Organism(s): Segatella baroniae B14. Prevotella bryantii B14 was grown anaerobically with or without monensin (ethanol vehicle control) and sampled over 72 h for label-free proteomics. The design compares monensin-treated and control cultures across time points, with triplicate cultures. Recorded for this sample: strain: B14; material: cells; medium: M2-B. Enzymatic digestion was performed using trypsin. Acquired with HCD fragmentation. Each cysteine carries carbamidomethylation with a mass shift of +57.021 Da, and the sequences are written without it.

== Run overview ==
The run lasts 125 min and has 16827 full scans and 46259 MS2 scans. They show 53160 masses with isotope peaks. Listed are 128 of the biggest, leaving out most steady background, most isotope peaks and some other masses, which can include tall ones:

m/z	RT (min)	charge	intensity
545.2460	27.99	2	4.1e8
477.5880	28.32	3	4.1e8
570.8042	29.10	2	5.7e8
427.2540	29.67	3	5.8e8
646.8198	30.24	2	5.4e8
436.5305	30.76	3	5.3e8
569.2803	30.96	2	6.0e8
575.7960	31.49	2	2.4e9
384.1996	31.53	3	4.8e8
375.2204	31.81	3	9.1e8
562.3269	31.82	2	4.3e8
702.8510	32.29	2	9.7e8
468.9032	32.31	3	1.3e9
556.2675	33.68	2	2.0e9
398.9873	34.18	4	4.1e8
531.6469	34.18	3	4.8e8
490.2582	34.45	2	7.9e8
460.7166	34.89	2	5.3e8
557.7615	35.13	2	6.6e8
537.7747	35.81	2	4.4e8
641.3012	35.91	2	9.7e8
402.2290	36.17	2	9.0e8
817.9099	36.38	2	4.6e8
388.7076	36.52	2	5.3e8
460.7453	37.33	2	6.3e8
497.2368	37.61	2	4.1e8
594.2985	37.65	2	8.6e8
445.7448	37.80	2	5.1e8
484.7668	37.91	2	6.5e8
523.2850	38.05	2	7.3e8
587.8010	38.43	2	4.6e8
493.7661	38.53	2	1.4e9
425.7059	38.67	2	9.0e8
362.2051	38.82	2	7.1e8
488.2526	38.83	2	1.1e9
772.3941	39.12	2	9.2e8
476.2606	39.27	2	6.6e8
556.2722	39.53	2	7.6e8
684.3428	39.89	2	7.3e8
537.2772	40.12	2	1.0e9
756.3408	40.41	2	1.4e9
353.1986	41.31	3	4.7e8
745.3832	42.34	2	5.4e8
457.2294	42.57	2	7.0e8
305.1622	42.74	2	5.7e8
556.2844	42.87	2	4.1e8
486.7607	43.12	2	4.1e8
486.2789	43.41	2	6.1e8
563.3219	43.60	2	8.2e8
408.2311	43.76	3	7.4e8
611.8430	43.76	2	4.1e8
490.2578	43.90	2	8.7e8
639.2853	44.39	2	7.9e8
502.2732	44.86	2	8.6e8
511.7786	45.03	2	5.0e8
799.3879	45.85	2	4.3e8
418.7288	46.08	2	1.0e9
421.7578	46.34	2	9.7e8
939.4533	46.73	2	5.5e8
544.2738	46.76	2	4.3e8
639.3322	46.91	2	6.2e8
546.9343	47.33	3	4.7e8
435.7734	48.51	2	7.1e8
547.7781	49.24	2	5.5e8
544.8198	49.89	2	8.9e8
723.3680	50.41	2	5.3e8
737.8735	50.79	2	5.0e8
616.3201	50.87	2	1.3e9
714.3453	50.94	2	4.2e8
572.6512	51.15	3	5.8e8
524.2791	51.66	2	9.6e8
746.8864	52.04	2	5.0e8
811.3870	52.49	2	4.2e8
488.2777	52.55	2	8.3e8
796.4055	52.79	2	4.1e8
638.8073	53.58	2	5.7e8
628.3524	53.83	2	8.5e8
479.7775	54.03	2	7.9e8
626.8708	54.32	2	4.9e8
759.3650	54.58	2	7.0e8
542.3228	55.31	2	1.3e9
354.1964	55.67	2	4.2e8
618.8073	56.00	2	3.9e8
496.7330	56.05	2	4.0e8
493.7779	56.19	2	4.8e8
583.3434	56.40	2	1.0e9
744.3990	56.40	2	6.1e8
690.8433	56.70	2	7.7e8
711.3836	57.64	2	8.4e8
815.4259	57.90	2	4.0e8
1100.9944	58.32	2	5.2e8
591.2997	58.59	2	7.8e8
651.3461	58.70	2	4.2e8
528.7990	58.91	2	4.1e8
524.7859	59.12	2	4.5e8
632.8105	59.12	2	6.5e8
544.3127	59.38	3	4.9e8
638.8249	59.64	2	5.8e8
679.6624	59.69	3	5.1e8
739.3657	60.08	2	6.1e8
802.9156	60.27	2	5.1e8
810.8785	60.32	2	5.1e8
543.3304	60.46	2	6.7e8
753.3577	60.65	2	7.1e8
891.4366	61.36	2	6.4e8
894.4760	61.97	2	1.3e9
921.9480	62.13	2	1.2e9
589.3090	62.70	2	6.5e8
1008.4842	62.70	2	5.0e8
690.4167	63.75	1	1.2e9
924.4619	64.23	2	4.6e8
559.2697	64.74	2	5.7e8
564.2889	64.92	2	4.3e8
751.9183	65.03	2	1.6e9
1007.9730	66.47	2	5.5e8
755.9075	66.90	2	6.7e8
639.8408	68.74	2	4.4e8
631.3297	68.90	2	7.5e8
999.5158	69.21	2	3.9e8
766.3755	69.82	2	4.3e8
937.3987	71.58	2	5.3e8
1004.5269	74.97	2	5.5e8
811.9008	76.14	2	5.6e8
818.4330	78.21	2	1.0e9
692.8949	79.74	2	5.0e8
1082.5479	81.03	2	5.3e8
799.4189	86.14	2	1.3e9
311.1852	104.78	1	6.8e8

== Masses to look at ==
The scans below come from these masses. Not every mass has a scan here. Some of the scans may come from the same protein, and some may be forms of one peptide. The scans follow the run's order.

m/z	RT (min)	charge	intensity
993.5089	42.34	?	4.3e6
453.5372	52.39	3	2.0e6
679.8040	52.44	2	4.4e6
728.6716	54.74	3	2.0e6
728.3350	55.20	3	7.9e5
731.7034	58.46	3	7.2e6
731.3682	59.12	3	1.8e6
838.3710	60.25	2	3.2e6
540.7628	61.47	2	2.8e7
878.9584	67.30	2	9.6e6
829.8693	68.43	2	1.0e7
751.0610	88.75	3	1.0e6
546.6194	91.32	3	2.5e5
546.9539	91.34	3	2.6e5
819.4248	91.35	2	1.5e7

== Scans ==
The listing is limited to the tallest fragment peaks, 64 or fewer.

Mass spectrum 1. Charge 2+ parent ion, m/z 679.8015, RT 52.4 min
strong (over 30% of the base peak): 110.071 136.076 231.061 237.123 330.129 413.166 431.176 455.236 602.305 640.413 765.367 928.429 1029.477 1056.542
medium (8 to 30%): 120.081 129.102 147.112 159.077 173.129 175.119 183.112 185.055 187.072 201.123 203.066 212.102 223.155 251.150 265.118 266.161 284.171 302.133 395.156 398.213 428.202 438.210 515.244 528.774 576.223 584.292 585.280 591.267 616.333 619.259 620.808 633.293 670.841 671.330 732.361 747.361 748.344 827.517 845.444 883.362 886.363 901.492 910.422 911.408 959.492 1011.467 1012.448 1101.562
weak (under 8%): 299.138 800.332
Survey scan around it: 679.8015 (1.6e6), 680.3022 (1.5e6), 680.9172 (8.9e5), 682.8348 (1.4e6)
Explained peaks: 147.112 (y1 +K), 284.171 (y2 +H), 398.213 (y3 +N), 455.236 (y4 +G), 602.305 (y5 +F), 765.367 (y6 +Y), 928.429 (y7 +Y), 1029.477 (y8 +T), 515.244 (y8^2), 231.061 (b2 +DD), 330.129 (b3 +V), 431.176 (b4 +T), 129.102 (y1-H2O), 266.161 (y2-H2O), 438.210 (y4-NH3), 585.280 (y5-NH3), 748.344 (y6-NH3), 911.408 (y7-NH3), 1011.467 (y8-H2O), 1012.448 (y8-NH3), 413.166 (b4-H2O), 576.223 (b5-H2O), 886.363 (b7-H2O), 203.066 (a2), 302.133 (a3), 173.129 (int(VT-CO)), 183.112 (int(VT-H2O)), 201.123 (int(VT)), 237.123 (int(TY-CO)), 265.118 (int(TY)), 110.071 (immonium H), 120.081 (immonium F), 136.076 (immonium Y)
Rank 1: DDVTYYFGNHK
Probability correct: 99%
Other candidates: n/a
Protein: OmpA-related protein (PBR_2166, D8DWT8, Segatella baroniae)

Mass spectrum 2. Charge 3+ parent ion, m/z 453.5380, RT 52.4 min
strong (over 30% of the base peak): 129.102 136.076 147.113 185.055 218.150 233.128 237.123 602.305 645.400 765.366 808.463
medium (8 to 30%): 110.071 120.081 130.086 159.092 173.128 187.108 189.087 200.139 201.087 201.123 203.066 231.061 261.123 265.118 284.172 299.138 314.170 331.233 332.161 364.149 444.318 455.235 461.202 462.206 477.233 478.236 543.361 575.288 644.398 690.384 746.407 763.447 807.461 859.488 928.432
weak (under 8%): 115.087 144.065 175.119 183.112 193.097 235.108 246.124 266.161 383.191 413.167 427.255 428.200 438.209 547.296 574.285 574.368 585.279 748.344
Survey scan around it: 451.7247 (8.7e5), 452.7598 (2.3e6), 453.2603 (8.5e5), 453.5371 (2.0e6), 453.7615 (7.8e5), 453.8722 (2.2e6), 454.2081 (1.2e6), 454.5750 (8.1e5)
Same neutral mass as scan 1, at another charge and at about the same time. Recurring here: that scan's b2, y1, y2, y4, y5, y6 and y7.
Explained peaks: 147.113 (y1 +K), 284.172 (y2 +H), 455.235 (y4 +GN), 602.305 (y5 +F), 765.366 (y6 +Y), 383.191 (y6^2), 928.432 (y7 +Y), 231.061 (b2 +DD), 129.102 (y1-H2O), 130.086 (y1-NH3), 266.161 (y2-H2O), 438.209 (y4-NH3), 585.279 (y5-NH3), 748.344 (y6-NH3), 413.167 (b4-H2O), 203.066 (a2), 110.071 (immonium H), 120.081 (immonium F), 136.076 (immonium Y)
Rank 1: DDVTYYFGNHK
Probability correct: 99%
Other candidates: n/a
Protein: OmpA-related protein (PBR_2166, D8DWT8, Segatella baroniae)

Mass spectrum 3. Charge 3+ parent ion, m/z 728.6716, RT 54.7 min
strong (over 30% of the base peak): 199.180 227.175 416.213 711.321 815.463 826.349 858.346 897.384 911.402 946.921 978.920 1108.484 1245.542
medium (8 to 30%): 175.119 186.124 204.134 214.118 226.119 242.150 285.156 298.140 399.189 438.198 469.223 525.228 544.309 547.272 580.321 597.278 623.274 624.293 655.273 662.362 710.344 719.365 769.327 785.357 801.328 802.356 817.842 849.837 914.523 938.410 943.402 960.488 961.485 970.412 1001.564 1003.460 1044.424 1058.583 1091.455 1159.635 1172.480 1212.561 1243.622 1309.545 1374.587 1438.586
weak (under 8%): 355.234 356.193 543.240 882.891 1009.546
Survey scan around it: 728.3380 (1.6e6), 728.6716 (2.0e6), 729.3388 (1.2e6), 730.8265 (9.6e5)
Explained peaks: 175.119 (y1 +R), 469.223 (y3 +YM), 597.278 (y4 +Q), 711.321 (y5 +N), 826.349 (y6 +D), 897.384 (y7 +A), 1044.424 (y8 +M[+15.9949]), 1172.480 (y9 +Q), 1309.545 (y10 +H), 655.273 (y10^2), 1438.586 (y11 +E), 801.328 (y12^2 +Y), 858.346 (y13^2 +N), 943.402 (y15^2 +GI), 978.920 (y16^2 +A), 227.175 (b2 +LL), 355.234 (b4 +AG), 1108.484 (y9-CH4SO), 1245.542 (y10-CH4SO), 623.274 (y10-CH4SO^2), 1374.587 (y11-CH4SO), 769.327 (y12-CH4SO^2), 849.837 (y13-NH3^2), 911.402 (y15-CH4SO^2), 946.921 (y16-CH4SO^2), 970.412 (y16-NH3^2), 785.357 (b14-NH3^2), 199.180 (a2), 242.150 (int(LAG)), 285.156 (int(GIN)), 356.193 (int(AGIN))
Rank 1: LLAGINYEHQM[+15.9949]ADNQYMR via the M+1 peak
Probability correct: 99%
Other candidates: n/a
Protein: OmpA-related protein (PBR_2166, D8DWT8, Segatella baroniae)

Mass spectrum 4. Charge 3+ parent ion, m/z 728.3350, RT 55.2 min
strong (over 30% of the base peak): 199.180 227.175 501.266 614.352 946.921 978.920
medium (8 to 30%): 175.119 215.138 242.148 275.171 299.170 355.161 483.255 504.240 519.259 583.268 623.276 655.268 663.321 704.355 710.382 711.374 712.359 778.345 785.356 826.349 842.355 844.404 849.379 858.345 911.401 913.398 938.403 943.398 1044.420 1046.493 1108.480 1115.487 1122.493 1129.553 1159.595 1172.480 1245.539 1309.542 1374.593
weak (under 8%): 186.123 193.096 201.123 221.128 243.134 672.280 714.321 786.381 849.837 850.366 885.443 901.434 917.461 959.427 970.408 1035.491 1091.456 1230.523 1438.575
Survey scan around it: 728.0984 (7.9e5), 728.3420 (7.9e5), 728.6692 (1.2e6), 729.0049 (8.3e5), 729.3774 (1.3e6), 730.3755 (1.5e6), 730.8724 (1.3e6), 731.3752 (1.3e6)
Explained peaks: 175.119 (y1 +R), 826.349 (y6), 1044.420 (y8 +M[+15.9949]A), 1172.480 (y9 +Q), 1309.542 (y10 +H), 655.268 (y10^2), 1438.575 (y11 +E), 858.345 (y13^2 +NY), 943.398 (y15^2 +GI), 978.920 (y16^2 +A), 227.175 (b2 +LL), 1108.480 (y9-CH4SO), 1245.539 (y10-CH4SO), 623.276 (y10-CH4SO^2), 849.837 (y13-NH3^2), 911.401 (y15-CH4SO^2), 946.921 (y16-CH4SO^2), 970.408 (y16-NH3^2), 785.356 (b14-NH3^2), 849.379 (b15-NH3^2), 199.180 (a2), 242.148 (int(LAG))
Rank 1: LLAGINYEHQM[+15.9949]ADNQYMR
Probability correct: 85%
Other candidates: LLAGINYEHQMADNQYM[+15.9949]R, 15%
Protein: OmpA-related protein (PBR_2166, D8DWT8, Segatella baroniae)

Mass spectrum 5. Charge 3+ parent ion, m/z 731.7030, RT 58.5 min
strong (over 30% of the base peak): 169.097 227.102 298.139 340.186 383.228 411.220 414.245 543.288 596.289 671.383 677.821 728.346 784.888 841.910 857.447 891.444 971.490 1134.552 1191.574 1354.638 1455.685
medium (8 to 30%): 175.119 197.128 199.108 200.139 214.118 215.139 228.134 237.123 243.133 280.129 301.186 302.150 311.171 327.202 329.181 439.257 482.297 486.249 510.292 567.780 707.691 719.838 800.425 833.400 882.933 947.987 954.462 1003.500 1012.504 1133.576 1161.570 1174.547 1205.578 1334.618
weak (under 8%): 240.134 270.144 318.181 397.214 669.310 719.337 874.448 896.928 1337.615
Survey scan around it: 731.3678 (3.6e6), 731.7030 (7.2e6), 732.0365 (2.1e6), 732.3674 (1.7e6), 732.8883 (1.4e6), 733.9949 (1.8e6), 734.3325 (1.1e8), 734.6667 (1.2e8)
Explained peaks: 175.119 (y1 +R), 414.245 (y4 +PAA), 543.288 (y5 +E), 671.383 (y6 +K), 800.425 (y7 +E), 857.447 (y8 +G), 971.490 (y9 +N), 486.249 (y9^2), 1134.552 (y10 +Y), 567.780 (y10^2), 1191.574 (y11 +G), 596.289 (y11^2), 1354.638 (y12 +Y), 677.821 (y12^2), 1455.685 (y13 +T), 728.346 (y13^2), 784.888 (y14^2 +L), 841.910 (y15^2 +N), 891.444 (y16^2 +V), 947.987 (y17^2 +I), 1012.504 (y18^2 +E), 707.691 (y19^3 +P), 169.097 (b2 +AP), 298.139 (b3 +E), 411.220 (b4 +I), 510.292 (b5 +V), 954.462 (y9-NH3), 1174.547 (y11-NH3), 1337.615 (y12-NH3), 669.310 (y12-NH3^2), 719.337 (y13-H2O^2), 719.838 (y13-NH3^2), 833.400 (y15-NH3^2), 882.933 (y16-NH3^2), 1003.500 (y18-H2O^2), 280.129 (b3-H2O), 270.144 (a3), 383.228 (a4), 482.297 (a5), 197.128 (int(LT-H2O)), 199.108 (int(PE-CO)), 200.139 (int(NL-CO)), 214.118 (int(VN)), 215.139 (int(LT)), 227.102 (int(PE)), 228.134 (int(NL)), 240.134 (int(PAA)), 243.133 (int(EI)), 311.171 (int(NLT-H2O)), 327.202 (int(IVN)), 329.181 (int(NLT)), 340.186 (int(PEI)), 439.257 (int(PEIV))
Rank 1: APEIVNLTYGYNGEKEPAAR via the M+1 peak
Probability correct: 99%
Other candidates: n/a
Protein: OmpA-related protein (PBR_2166, D8DWT8, Segatella baroniae)

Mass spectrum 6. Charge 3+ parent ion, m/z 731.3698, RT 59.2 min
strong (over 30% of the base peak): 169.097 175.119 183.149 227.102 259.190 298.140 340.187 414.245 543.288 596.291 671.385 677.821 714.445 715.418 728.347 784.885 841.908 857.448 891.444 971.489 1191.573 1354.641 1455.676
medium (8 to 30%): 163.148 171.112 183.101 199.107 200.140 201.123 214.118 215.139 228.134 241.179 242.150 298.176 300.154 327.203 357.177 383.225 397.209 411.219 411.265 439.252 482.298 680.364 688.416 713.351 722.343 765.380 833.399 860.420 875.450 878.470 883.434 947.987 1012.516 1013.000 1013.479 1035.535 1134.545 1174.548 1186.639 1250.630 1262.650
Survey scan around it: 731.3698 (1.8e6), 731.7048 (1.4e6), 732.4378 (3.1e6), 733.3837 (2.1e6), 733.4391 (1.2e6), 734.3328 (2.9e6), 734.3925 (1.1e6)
Explained peaks: 175.119 (y1 +R), 414.245 (y4 +PAA), 543.288 (y5 +E), 671.385 (y6 +K), 857.448 (y8 +GE), 971.489 (y9 +N), 1134.545 (y10 +Y), 1191.573 (y11 +G), 596.291 (y11^2), 1354.641 (y12 +Y), 677.821 (y12^2), 1455.676 (y13 +T), 728.347 (y13^2), 784.885 (y14^2 +L), 841.908 (y15^2 +N), 891.444 (y16^2 +V), 947.987 (y17^2 +I), 1012.516 (y18^2 +E), 169.097 (b2 +AP), 298.140 (b3 +E), 411.219 (b4 +I), 1174.548 (y11-NH3), 833.399 (y15-NH3^2), 199.107 (int(PE-CO)), 200.140 (int(NL-CO)), 214.118 (int(VN)), 215.139 (int(LT)), 227.102 (int(PE)), 228.134 (int(NL)), 327.203 (int(IVN)), 340.187 (int(PEI)), 439.252 (int(PEIV))
Rank 1: APEIVNLTYGYNGEKEPAAR
Probability correct: 99%
Other candidates: n/a
Protein: OmpA-related protein (PBR_2166, D8DWT8, Segatella baroniae)

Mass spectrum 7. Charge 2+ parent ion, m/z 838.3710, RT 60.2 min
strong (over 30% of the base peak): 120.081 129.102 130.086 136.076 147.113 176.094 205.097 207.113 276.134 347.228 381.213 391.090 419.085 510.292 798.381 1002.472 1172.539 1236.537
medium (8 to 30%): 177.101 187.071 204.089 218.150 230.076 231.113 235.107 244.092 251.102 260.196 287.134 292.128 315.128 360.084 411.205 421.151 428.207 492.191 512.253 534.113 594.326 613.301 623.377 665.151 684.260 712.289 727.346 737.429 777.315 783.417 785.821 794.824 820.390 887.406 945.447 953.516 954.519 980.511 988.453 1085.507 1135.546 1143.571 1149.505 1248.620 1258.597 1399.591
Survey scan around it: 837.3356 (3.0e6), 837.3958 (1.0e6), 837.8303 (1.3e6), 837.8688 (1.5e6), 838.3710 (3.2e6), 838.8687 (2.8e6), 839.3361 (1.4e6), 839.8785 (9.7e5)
Explained peaks: 147.113 (y1 +K), 218.150 (y2 +A), 381.213 (y3 +Y), 512.253 (y4 +M), 613.301 (y5 +T), 727.346 (y6 +N), 798.381 (y7 +A), 945.447 (y8 +F), 1002.472 (y9 +G), 1149.505 (y10 +M[+15.9949]), 1236.537 (y11 +S), 1399.591 (y12 +Y), 205.097 (b2 +FG), 276.134 (b3 +A), 129.102 (y1-H2O), 130.086 (y1-NH3), 1085.507 (y10-CH4SO), 1172.539 (y11-CH4SO), 177.101 (a2), 207.113 (int(AY-CO)), 235.107 (int(AY)), 251.102 (int(YS)), 287.134 (int(ANT)), 292.128 (int(GAY)), 120.081 (immonium F), 136.076 (immonium Y)
Rank 1: FGAYSM[+15.9949]GFANTMYAK via the M+1 peak
Probability correct: 99%
Other candidates: n/a
Protein: OmpA-related protein (PBR_2166, D8DWT8, Segatella baroniae)

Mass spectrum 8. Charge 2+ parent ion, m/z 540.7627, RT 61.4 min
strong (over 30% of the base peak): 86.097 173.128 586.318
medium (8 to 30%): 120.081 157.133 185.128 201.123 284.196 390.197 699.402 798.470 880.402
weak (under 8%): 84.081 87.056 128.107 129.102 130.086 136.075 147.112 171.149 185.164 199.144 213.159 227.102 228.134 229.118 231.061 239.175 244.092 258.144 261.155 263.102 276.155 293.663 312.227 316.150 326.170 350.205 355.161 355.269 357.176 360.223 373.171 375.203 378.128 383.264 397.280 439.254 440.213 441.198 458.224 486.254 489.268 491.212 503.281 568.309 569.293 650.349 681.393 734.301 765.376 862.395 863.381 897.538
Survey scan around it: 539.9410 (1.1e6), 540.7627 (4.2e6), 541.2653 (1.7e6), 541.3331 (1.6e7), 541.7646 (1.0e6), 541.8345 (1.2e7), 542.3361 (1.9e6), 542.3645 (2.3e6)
Explained peaks: 147.112 (y1 +K), 276.155 (y2 +E), 390.197 (y3 +N), 503.281 (y4 +L), 650.349 (y5 +F), 765.376 (y6 +D), 880.402 (y7 +D), 201.123 (b2 +SL), 316.150 (b3 +D), 129.102 (y1-H2O), 130.086 (y1-NH3), 258.144 (y2-H2O), 373.171 (y3-NH3), 486.254 (y4-NH3), 862.395 (y7-H2O), 863.381 (y7-NH3), 173.128 (a2), 228.134 (int(LN)), 229.118 (int(LD)), 231.061 (int(DD)), 244.092 (int(NE)), 263.102 (int(DF)), 357.176 (int(LNE)), 375.203 (int(FLN)), 378.128 (int(DDF)), 491.212 (int(LDDF)), 84.081 (immonium K-NH3), 86.097 (immonium L/I), 87.056 (immonium N), 120.081 (immonium F)
Rank 1: SLDDFLNEK
Probability correct: 99%
Other candidates: n/a
Protein: OmpA-related protein (PBR_2166, D8DWT8, Segatella baroniae)
Probable co-eluting peptide: ALVVLPEVNK (2+, m/z 541.33): 185.128 (b2), 261.155 (y2), 284.196 (b3), 360.223 (y3), 383.264 (b4), 489.268 (y4), 586.318 (y5), 699.402 (y6), 798.470 (y7), 897.538 (y8)

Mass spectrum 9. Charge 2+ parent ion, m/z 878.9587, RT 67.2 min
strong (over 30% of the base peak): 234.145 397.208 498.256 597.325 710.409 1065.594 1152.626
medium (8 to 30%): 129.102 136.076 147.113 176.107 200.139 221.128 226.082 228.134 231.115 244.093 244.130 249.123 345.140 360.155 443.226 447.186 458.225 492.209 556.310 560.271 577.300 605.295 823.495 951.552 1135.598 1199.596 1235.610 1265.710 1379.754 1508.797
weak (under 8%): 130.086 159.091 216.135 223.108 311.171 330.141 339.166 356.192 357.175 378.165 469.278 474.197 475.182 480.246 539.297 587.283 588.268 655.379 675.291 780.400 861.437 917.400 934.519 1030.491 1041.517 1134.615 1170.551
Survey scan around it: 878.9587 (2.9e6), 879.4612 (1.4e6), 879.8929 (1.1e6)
Explained peaks: 147.113 (y1 +K), 234.145 (y2 +S), 397.208 (y3 +Y), 498.256 (y4 +T), 597.325 (y5 +V), 710.409 (y6 +L), 823.495 (y7 +L), 951.552 (y8 +Q), 1065.594 (y9 +N), 1152.626 (y10 +S), 1265.710 (y11 +L), 1379.754 (y12 +N), 1508.797 (y13 +E), 249.123 (b2 +FT), 378.165 (b3 +E), 492.209 (b4 +N), 605.295 (b5 +L), 129.102 (y1-H2O), 130.086 (y1-NH3), 216.135 (y2-H2O), 480.246 (y4-H2O), 934.519 (y8-NH3), 1134.615 (y10-H2O), 1135.598 (y10-NH3), 231.115 (b2-H2O), 360.155 (b3-H2O), 474.197 (b4-H2O), 475.182 (b4-NH3), 587.283 (b5-H2O), 588.268 (b5-NH3), 917.400 (b8-NH3), 1030.491 (b9-NH3), 221.128 (a2), 577.300 (a5), 200.139 (int(NL-CO)), 226.082 (int(EN-H2O)), 228.134 (int(NL)), 244.093 (int(EN)), 330.141 (int(SNQ)), 339.166 (int(ENL-H2O)), 345.140 (int(TEN)), 356.192 (int(NQL)), 357.175 (int(ENL)), 443.226 (int(LSNQ)), 458.225 (int(TENL)), 469.278 (int(NQLL)), 136.076 (immonium Y)
Rank 1: FTENLSNQLLVTYSK
Probability correct: 99%
Other candidates: n/a
Protein: OmpA-related protein (PBR_2166, D8DWT8, Segatella baroniae)

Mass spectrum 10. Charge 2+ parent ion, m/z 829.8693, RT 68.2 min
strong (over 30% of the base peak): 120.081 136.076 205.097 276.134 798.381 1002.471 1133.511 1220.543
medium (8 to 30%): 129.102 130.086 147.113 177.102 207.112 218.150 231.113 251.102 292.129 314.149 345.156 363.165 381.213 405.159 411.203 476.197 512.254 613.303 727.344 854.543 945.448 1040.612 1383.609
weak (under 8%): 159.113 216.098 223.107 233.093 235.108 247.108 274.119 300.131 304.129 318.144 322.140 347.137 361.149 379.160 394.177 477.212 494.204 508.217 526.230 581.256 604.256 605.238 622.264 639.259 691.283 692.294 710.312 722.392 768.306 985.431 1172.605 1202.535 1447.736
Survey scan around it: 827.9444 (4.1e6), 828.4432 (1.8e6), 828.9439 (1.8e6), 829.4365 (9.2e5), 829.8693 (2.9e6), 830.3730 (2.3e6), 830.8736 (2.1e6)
Explained peaks: 147.113 (y1 +K), 218.150 (y2 +A), 381.213 (y3 +Y), 512.254 (y4 +M), 613.303 (y5 +T), 727.344 (y6 +N), 798.381 (y7 +A), 945.448 (y8 +F), 1002.471 (y9 +G), 1133.511 (y10 +M), 1220.543 (y11 +S), 1383.609 (y12 +Y), 205.097 (b2 +FG), 276.134 (b3 +A), 526.230 (b5 +YS), 129.102 (y1-H2O), 130.086 (y1-NH3), 710.312 (y6-NH3), 1202.535 (y11-H2O), 508.217 (b5-H2O), 639.259 (b6-H2O), 177.102 (a2), 207.112 (int(AY-CO)), 216.098 (int(NT)), 223.107 (int(YS-CO)), 233.093 (int(TM)), 235.108 (int(AY)), 251.102 (int(YS)), 292.129 (int(GAY)), 304.129 (int(AYS-H2O)), 322.140 (int(AYS)), 347.137 (int(NTM)), 379.160 (int(GAYS)), 120.081 (immonium F), 136.076 (immonium Y)
Rank 1: FGAYSMGFANTMYAK
Probability correct: 99%
Other candidates: n/a
Protein: OmpA-related protein (PBR_2166, D8DWT8, Segatella baroniae)

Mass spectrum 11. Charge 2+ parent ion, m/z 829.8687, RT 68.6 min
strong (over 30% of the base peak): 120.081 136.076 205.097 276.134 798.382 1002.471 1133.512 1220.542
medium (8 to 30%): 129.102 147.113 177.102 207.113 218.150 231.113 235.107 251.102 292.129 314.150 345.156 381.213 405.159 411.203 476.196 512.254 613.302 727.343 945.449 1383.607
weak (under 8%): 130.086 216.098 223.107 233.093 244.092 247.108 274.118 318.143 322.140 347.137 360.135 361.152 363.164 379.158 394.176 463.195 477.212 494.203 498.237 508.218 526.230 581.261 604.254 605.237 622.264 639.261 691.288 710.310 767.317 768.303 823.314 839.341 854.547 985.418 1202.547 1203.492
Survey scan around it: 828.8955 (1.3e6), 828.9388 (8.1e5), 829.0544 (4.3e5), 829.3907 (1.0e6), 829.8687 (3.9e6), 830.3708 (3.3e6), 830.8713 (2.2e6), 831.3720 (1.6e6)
Same precursor as scan 10 and at about the same time. Recurring here: scan 10's y5, y6, y7, y8, y9, y10, y11 and y12.
Explained peaks: 147.113 (y1 +K), 218.150 (y2 +A), 381.213 (y3 +Y), 512.254 (y4 +M), 613.302 (y5 +T), 727.343 (y6 +N), 798.382 (y7 +A), 945.449 (y8 +F), 1002.471 (y9 +G), 1133.512 (y10 +M), 1220.542 (y11 +S), 1383.607 (y12 +Y), 205.097 (b2 +FG), 276.134 (b3 +A), 526.230 (b5 +YS), 129.102 (y1-H2O), 130.086 (y1-NH3), 508.218 (b5-H2O), 639.261 (b6-H2O), 177.102 (a2), 498.237 (a5), 207.113 (int(AY-CO)), 216.098 (int(NT)), 223.107 (int(YS-CO)), 233.093 (int(YS-H2O)), 235.107 (int(AY)), 251.102 (int(YS)), 292.129 (int(GAY)), 322.140 (int(AYS)), 347.137 (int(NTM)), 379.158 (int(GAYS)), 120.081 (immonium F), 136.076 (immonium Y)
Rank 1: FGAYSMGFANTMYAK
Probability correct: 99%
Other candidates: n/a
Protein: OmpA-related protein (PBR_2166, D8DWT8, Segatella baroniae)

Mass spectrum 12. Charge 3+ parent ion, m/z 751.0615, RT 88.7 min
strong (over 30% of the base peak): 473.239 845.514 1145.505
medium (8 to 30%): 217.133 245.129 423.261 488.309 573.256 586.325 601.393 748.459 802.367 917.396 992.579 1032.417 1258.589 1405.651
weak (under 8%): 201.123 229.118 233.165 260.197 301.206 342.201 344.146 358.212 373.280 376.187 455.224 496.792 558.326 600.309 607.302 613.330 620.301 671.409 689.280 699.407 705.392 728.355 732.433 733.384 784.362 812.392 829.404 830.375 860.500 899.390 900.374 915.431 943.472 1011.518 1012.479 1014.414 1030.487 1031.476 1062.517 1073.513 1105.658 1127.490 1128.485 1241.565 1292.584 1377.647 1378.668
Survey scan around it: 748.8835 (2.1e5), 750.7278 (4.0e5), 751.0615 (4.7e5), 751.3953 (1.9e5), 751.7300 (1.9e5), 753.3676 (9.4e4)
Explained peaks: 260.197 (y2 +LK), 373.280 (y3 +I), 488.309 (y4 +D), 601.393 (y5 +I), 748.459 (y6 +F), 845.514 (y7 +P), 423.261 (y7^2), 992.579 (y8 +F), 496.792 (y8^2), 1105.658 (y9 +I), 1011.518 (y17^2), 229.118 (b2 +LD), 344.146 (b3 +D), 613.330 (b5 +LR), 728.355 (b6 +D), 829.404 (b7 +T), 1030.487 (b9 +NS), 1145.505 (b10 +D), 573.256 (b10^2), 1258.589 (b11 +I), 1405.651 (b12 +F), 1012.479 (b9-H2O), 1127.490 (b10-H2O), 1128.485 (b10-NH3), 1241.565 (b11-NH3), 201.123 (a2), 217.133 (int(FP-CO)), 245.129 (int(FP)), 342.201 (int(IDI)), 358.212 (int(IFP)), 376.187 (int(DIF)), 473.239 (int(DIFP)), 586.325 (int(PFIDI)), 699.407 (int(PFIDIL))
Rank 1: LDDLRDTNSDIFPFIDILK via the M+1 peak
Probability correct: 99%
Other candidates: n/a
Protein: OmpA-related protein (PBR_2166, D8DWT8, Segatella baroniae)

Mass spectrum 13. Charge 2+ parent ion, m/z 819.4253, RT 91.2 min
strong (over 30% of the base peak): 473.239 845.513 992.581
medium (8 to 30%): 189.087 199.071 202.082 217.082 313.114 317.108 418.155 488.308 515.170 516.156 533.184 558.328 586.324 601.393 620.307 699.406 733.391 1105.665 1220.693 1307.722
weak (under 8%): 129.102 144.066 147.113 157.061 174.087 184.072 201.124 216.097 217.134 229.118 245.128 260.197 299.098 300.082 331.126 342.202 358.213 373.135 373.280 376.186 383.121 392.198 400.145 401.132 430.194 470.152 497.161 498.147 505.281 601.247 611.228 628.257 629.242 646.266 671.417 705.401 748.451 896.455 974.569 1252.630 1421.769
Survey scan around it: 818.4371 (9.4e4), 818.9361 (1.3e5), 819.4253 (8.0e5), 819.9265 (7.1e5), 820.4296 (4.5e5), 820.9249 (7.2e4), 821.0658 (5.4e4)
Explained peaks: 147.113 (y1 +K), 260.197 (y2 +L), 373.280 (y3 +I), 488.308 (y4 +D), 601.393 (y5 +I), 845.513 (y7 +PF), 992.581 (y8 +F), 1105.665 (y9 +I), 1220.693 (y10 +D), 1307.722 (y11 +S), 1421.769 (y12 +N), 217.082 (b2 +DT), 331.126 (b3 +N), 418.155 (b4 +S), 533.184 (b5 +D), 646.266 (b6 +I), 129.102 (y1-H2O), 974.569 (y8-H2O), 199.071 (b2-H2O), 313.114 (b3-H2O), 400.145 (b4-H2O), 401.132 (b4-NH3), 515.170 (b5-H2O), 516.156 (b5-NH3), 628.257 (b6-H2O), 629.242 (b6-NH3), 189.087 (a2), 174.087 (int(NS-CO)), 184.072 (int(NS-H2O)), 201.124 (int(DI-CO)), 202.082 (int(NS)), 216.097 (int(TN)), 217.134 (int(FP-CO)), 229.118 (int(DI)), 245.128 (int(FP)), 299.098 (int(NSD-H2O)), 317.108 (int(NSD)), 342.202 (int(IDI)), 358.213 (int(IFP)), 376.186 (int(DIF)), 392.198 (int(FPF)), 430.194 (int(NSDI)), 473.239 (int(DIFP)), 505.281 (int(IFPF)), 586.324 (int(PFIDI)), 699.406 (int(PFIDIL))
Rank 1: DTNSDIFPFIDILK
Probability correct: 99%
Other candidates: n/a
Protein: OmpA-related protein (PBR_2166, D8DWT8, Segatella baroniae)

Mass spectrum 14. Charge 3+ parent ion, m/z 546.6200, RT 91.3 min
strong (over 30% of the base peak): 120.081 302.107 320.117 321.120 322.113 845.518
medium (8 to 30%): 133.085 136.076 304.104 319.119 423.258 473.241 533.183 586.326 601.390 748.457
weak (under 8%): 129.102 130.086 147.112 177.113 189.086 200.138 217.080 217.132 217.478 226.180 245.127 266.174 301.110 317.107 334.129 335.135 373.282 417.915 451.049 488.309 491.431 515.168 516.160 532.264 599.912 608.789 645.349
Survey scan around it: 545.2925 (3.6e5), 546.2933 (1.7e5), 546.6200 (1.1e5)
The same neutral mass as scan 13, at another charge and at about the same time. The peaks in common include scan 13's b2, b5, y1, y3, y4, y5 and y7.
Explained peaks: 147.112 (y1 +K), 373.282 (y3 +IL), 488.309 (y4 +D), 601.390 (y5 +I), 748.457 (y6 +F), 845.518 (y7 +P), 423.258 (y7^2), 217.080 (b2 +DT), 533.183 (b5 +NSD), 129.102 (y1-H2O), 130.086 (y1-NH3), 645.349 (y11-H2O^2), 515.168 (b5-H2O), 516.160 (b5-NH3), 189.086 (a2), 317.107 (int(NSD)), 473.241 (int(DIFP)), 586.326 (int(PFIDI)), 120.081 (immonium F)
Rank 1: DTNSDIFPFIDILK
Probability correct: 99%
Other candidates: n/a
Protein: OmpA-related protein (PBR_2166, D8DWT8, Segatella baroniae)

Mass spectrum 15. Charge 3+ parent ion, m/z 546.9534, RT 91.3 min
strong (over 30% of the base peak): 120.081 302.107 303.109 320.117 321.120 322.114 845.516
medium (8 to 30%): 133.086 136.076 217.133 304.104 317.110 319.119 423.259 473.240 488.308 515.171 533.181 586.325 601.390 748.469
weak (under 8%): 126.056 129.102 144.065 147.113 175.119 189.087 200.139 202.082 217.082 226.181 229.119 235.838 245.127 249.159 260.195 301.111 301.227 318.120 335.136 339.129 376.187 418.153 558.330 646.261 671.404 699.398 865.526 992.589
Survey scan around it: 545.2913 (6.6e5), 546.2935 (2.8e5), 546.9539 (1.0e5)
Explained peaks: 147.113 (y1 +K), 260.195 (y2 +L), 488.308 (y4 +DI), 601.390 (y5 +I), 748.469 (y6 +F), 845.516 (y7 +P), 423.259 (y7^2), 992.589 (y8 +F), 217.082 (b2 +DT), 418.153 (b4 +NS), 533.181 (b5 +D), 646.261 (b6 +I), 129.102 (y1-H2O), 515.171 (b5-H2O), 189.087 (a2), 317.110 (int(NSD)), 376.187 (int(DIF)), 473.240 (int(DIFP)), 586.325 (int(PFIDI)), 120.081 (immonium F)
Rank 1: DTNSDIFPFIDILK via the M+1 peak
Probability correct: 99%
Other candidates: n/a
Protein: OmpA-related protein (PBR_2166, D8DWT8, Segatella baroniae)

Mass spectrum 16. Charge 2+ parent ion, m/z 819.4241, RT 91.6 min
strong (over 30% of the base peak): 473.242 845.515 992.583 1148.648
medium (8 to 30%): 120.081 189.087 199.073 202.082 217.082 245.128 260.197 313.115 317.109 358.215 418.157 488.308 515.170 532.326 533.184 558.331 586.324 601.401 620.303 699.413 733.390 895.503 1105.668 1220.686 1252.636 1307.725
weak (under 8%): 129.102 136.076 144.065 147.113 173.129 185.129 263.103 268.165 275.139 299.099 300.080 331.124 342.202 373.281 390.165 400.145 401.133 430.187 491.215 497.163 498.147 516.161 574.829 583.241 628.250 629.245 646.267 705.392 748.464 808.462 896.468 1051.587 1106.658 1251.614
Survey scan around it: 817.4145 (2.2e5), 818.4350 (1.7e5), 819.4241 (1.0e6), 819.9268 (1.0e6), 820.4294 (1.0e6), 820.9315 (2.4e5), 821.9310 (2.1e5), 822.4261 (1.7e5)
Same precursor as scan 13 and at about the same time. Shared peaks include scan 13's y2, y3, y4, y7, y8, y9, y10 and y11.
Explained peaks: 147.113 (y1 +K), 260.197 (y2 +L), 373.281 (y3 +I), 488.308 (y4 +D), 748.464 (y6 +FI), 845.515 (y7 +P), 992.583 (y8 +F), 1105.668 (y9 +I), 1220.686 (y10 +D), 1307.725 (y11 +S), 217.082 (b2 +DT), 331.124 (b3 +N), 418.157 (b4 +S), 533.184 (b5 +D), 646.267 (b6 +I), 129.102 (y1-H2O), 199.073 (b2-H2O), 313.115 (b3-H2O), 400.145 (b4-H2O), 401.133 (b4-NH3), 515.170 (b5-H2O), 516.161 (b5-NH3), 629.245 (b6-NH3), 189.087 (a2), 390.165 (a4), 202.082 (int(NS)), 245.128 (int(FP)), 299.099 (int(NSD-H2O)), 317.109 (int(NSD)), 342.202 (int(IDI)), 358.215 (int(IFP)), 473.242 (int(DIFP)), 586.324 (int(PFIDI)), 699.413 (int(PFIDIL)), 120.081 (immonium F)
Rank 1: DTNSDIFPFIDILK
Probability correct: 99%
Other candidates: n/a
Protein: OmpA-related protein (PBR_2166, D8DWT8, Segatella baroniae)

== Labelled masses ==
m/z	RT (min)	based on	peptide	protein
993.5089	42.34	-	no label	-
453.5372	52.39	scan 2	DDVTYYFGNHK	OmpA-related protein (D8DWT8)
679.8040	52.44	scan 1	DDVTYYFGNHK	OmpA-related protein (D8DWT8)
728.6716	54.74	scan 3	LLAGINYEHQM[+15.9949]ADNQYMR via the M+1 peak	OmpA-related protein (D8DWT8)
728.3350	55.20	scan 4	LLAGINYEHQM[+15.9949]ADNQYMR (site uncertain)	OmpA-related protein (D8DWT8)
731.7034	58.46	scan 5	APEIVNLTYGYNGEKEPAAR via the M+1 peak	OmpA-related protein (D8DWT8)
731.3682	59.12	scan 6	APEIVNLTYGYNGEKEPAAR	OmpA-related protein (D8DWT8)
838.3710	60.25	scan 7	FGAYSM[+15.9949]GFANTMYAK via the M+1 peak	OmpA-related protein (D8DWT8)
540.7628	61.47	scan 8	SLDDFLNEK	OmpA-related protein (D8DWT8)
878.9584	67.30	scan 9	FTENLSNQLLVTYSK	OmpA-related protein (D8DWT8)
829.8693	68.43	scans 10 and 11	FGAYSMGFANTMYAK	OmpA-related protein (D8DWT8)
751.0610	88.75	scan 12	LDDLRDTNSDIFPFIDILK via the M+1 peak	OmpA-related protein (D8DWT8)
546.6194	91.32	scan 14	DTNSDIFPFIDILK	OmpA-related protein (D8DWT8)
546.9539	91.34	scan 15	DTNSDIFPFIDILK via the M+1 peak	OmpA-related protein (D8DWT8)
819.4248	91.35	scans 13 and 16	DTNSDIFPFIDILK	OmpA-related protein (D8DWT8)

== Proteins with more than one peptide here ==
- Scans 1, 2, 3, 4, 5, 6, 7, 8, 9, 10, 11, 12, 13, 14, 15 and 16: 8 peptides of OmpA-related protein (PBR_2166, D8DWT8, Segatella baroniae). These scans cover residues 404-418, 433-466, 494-522 and 532-560 of its 1089 residues.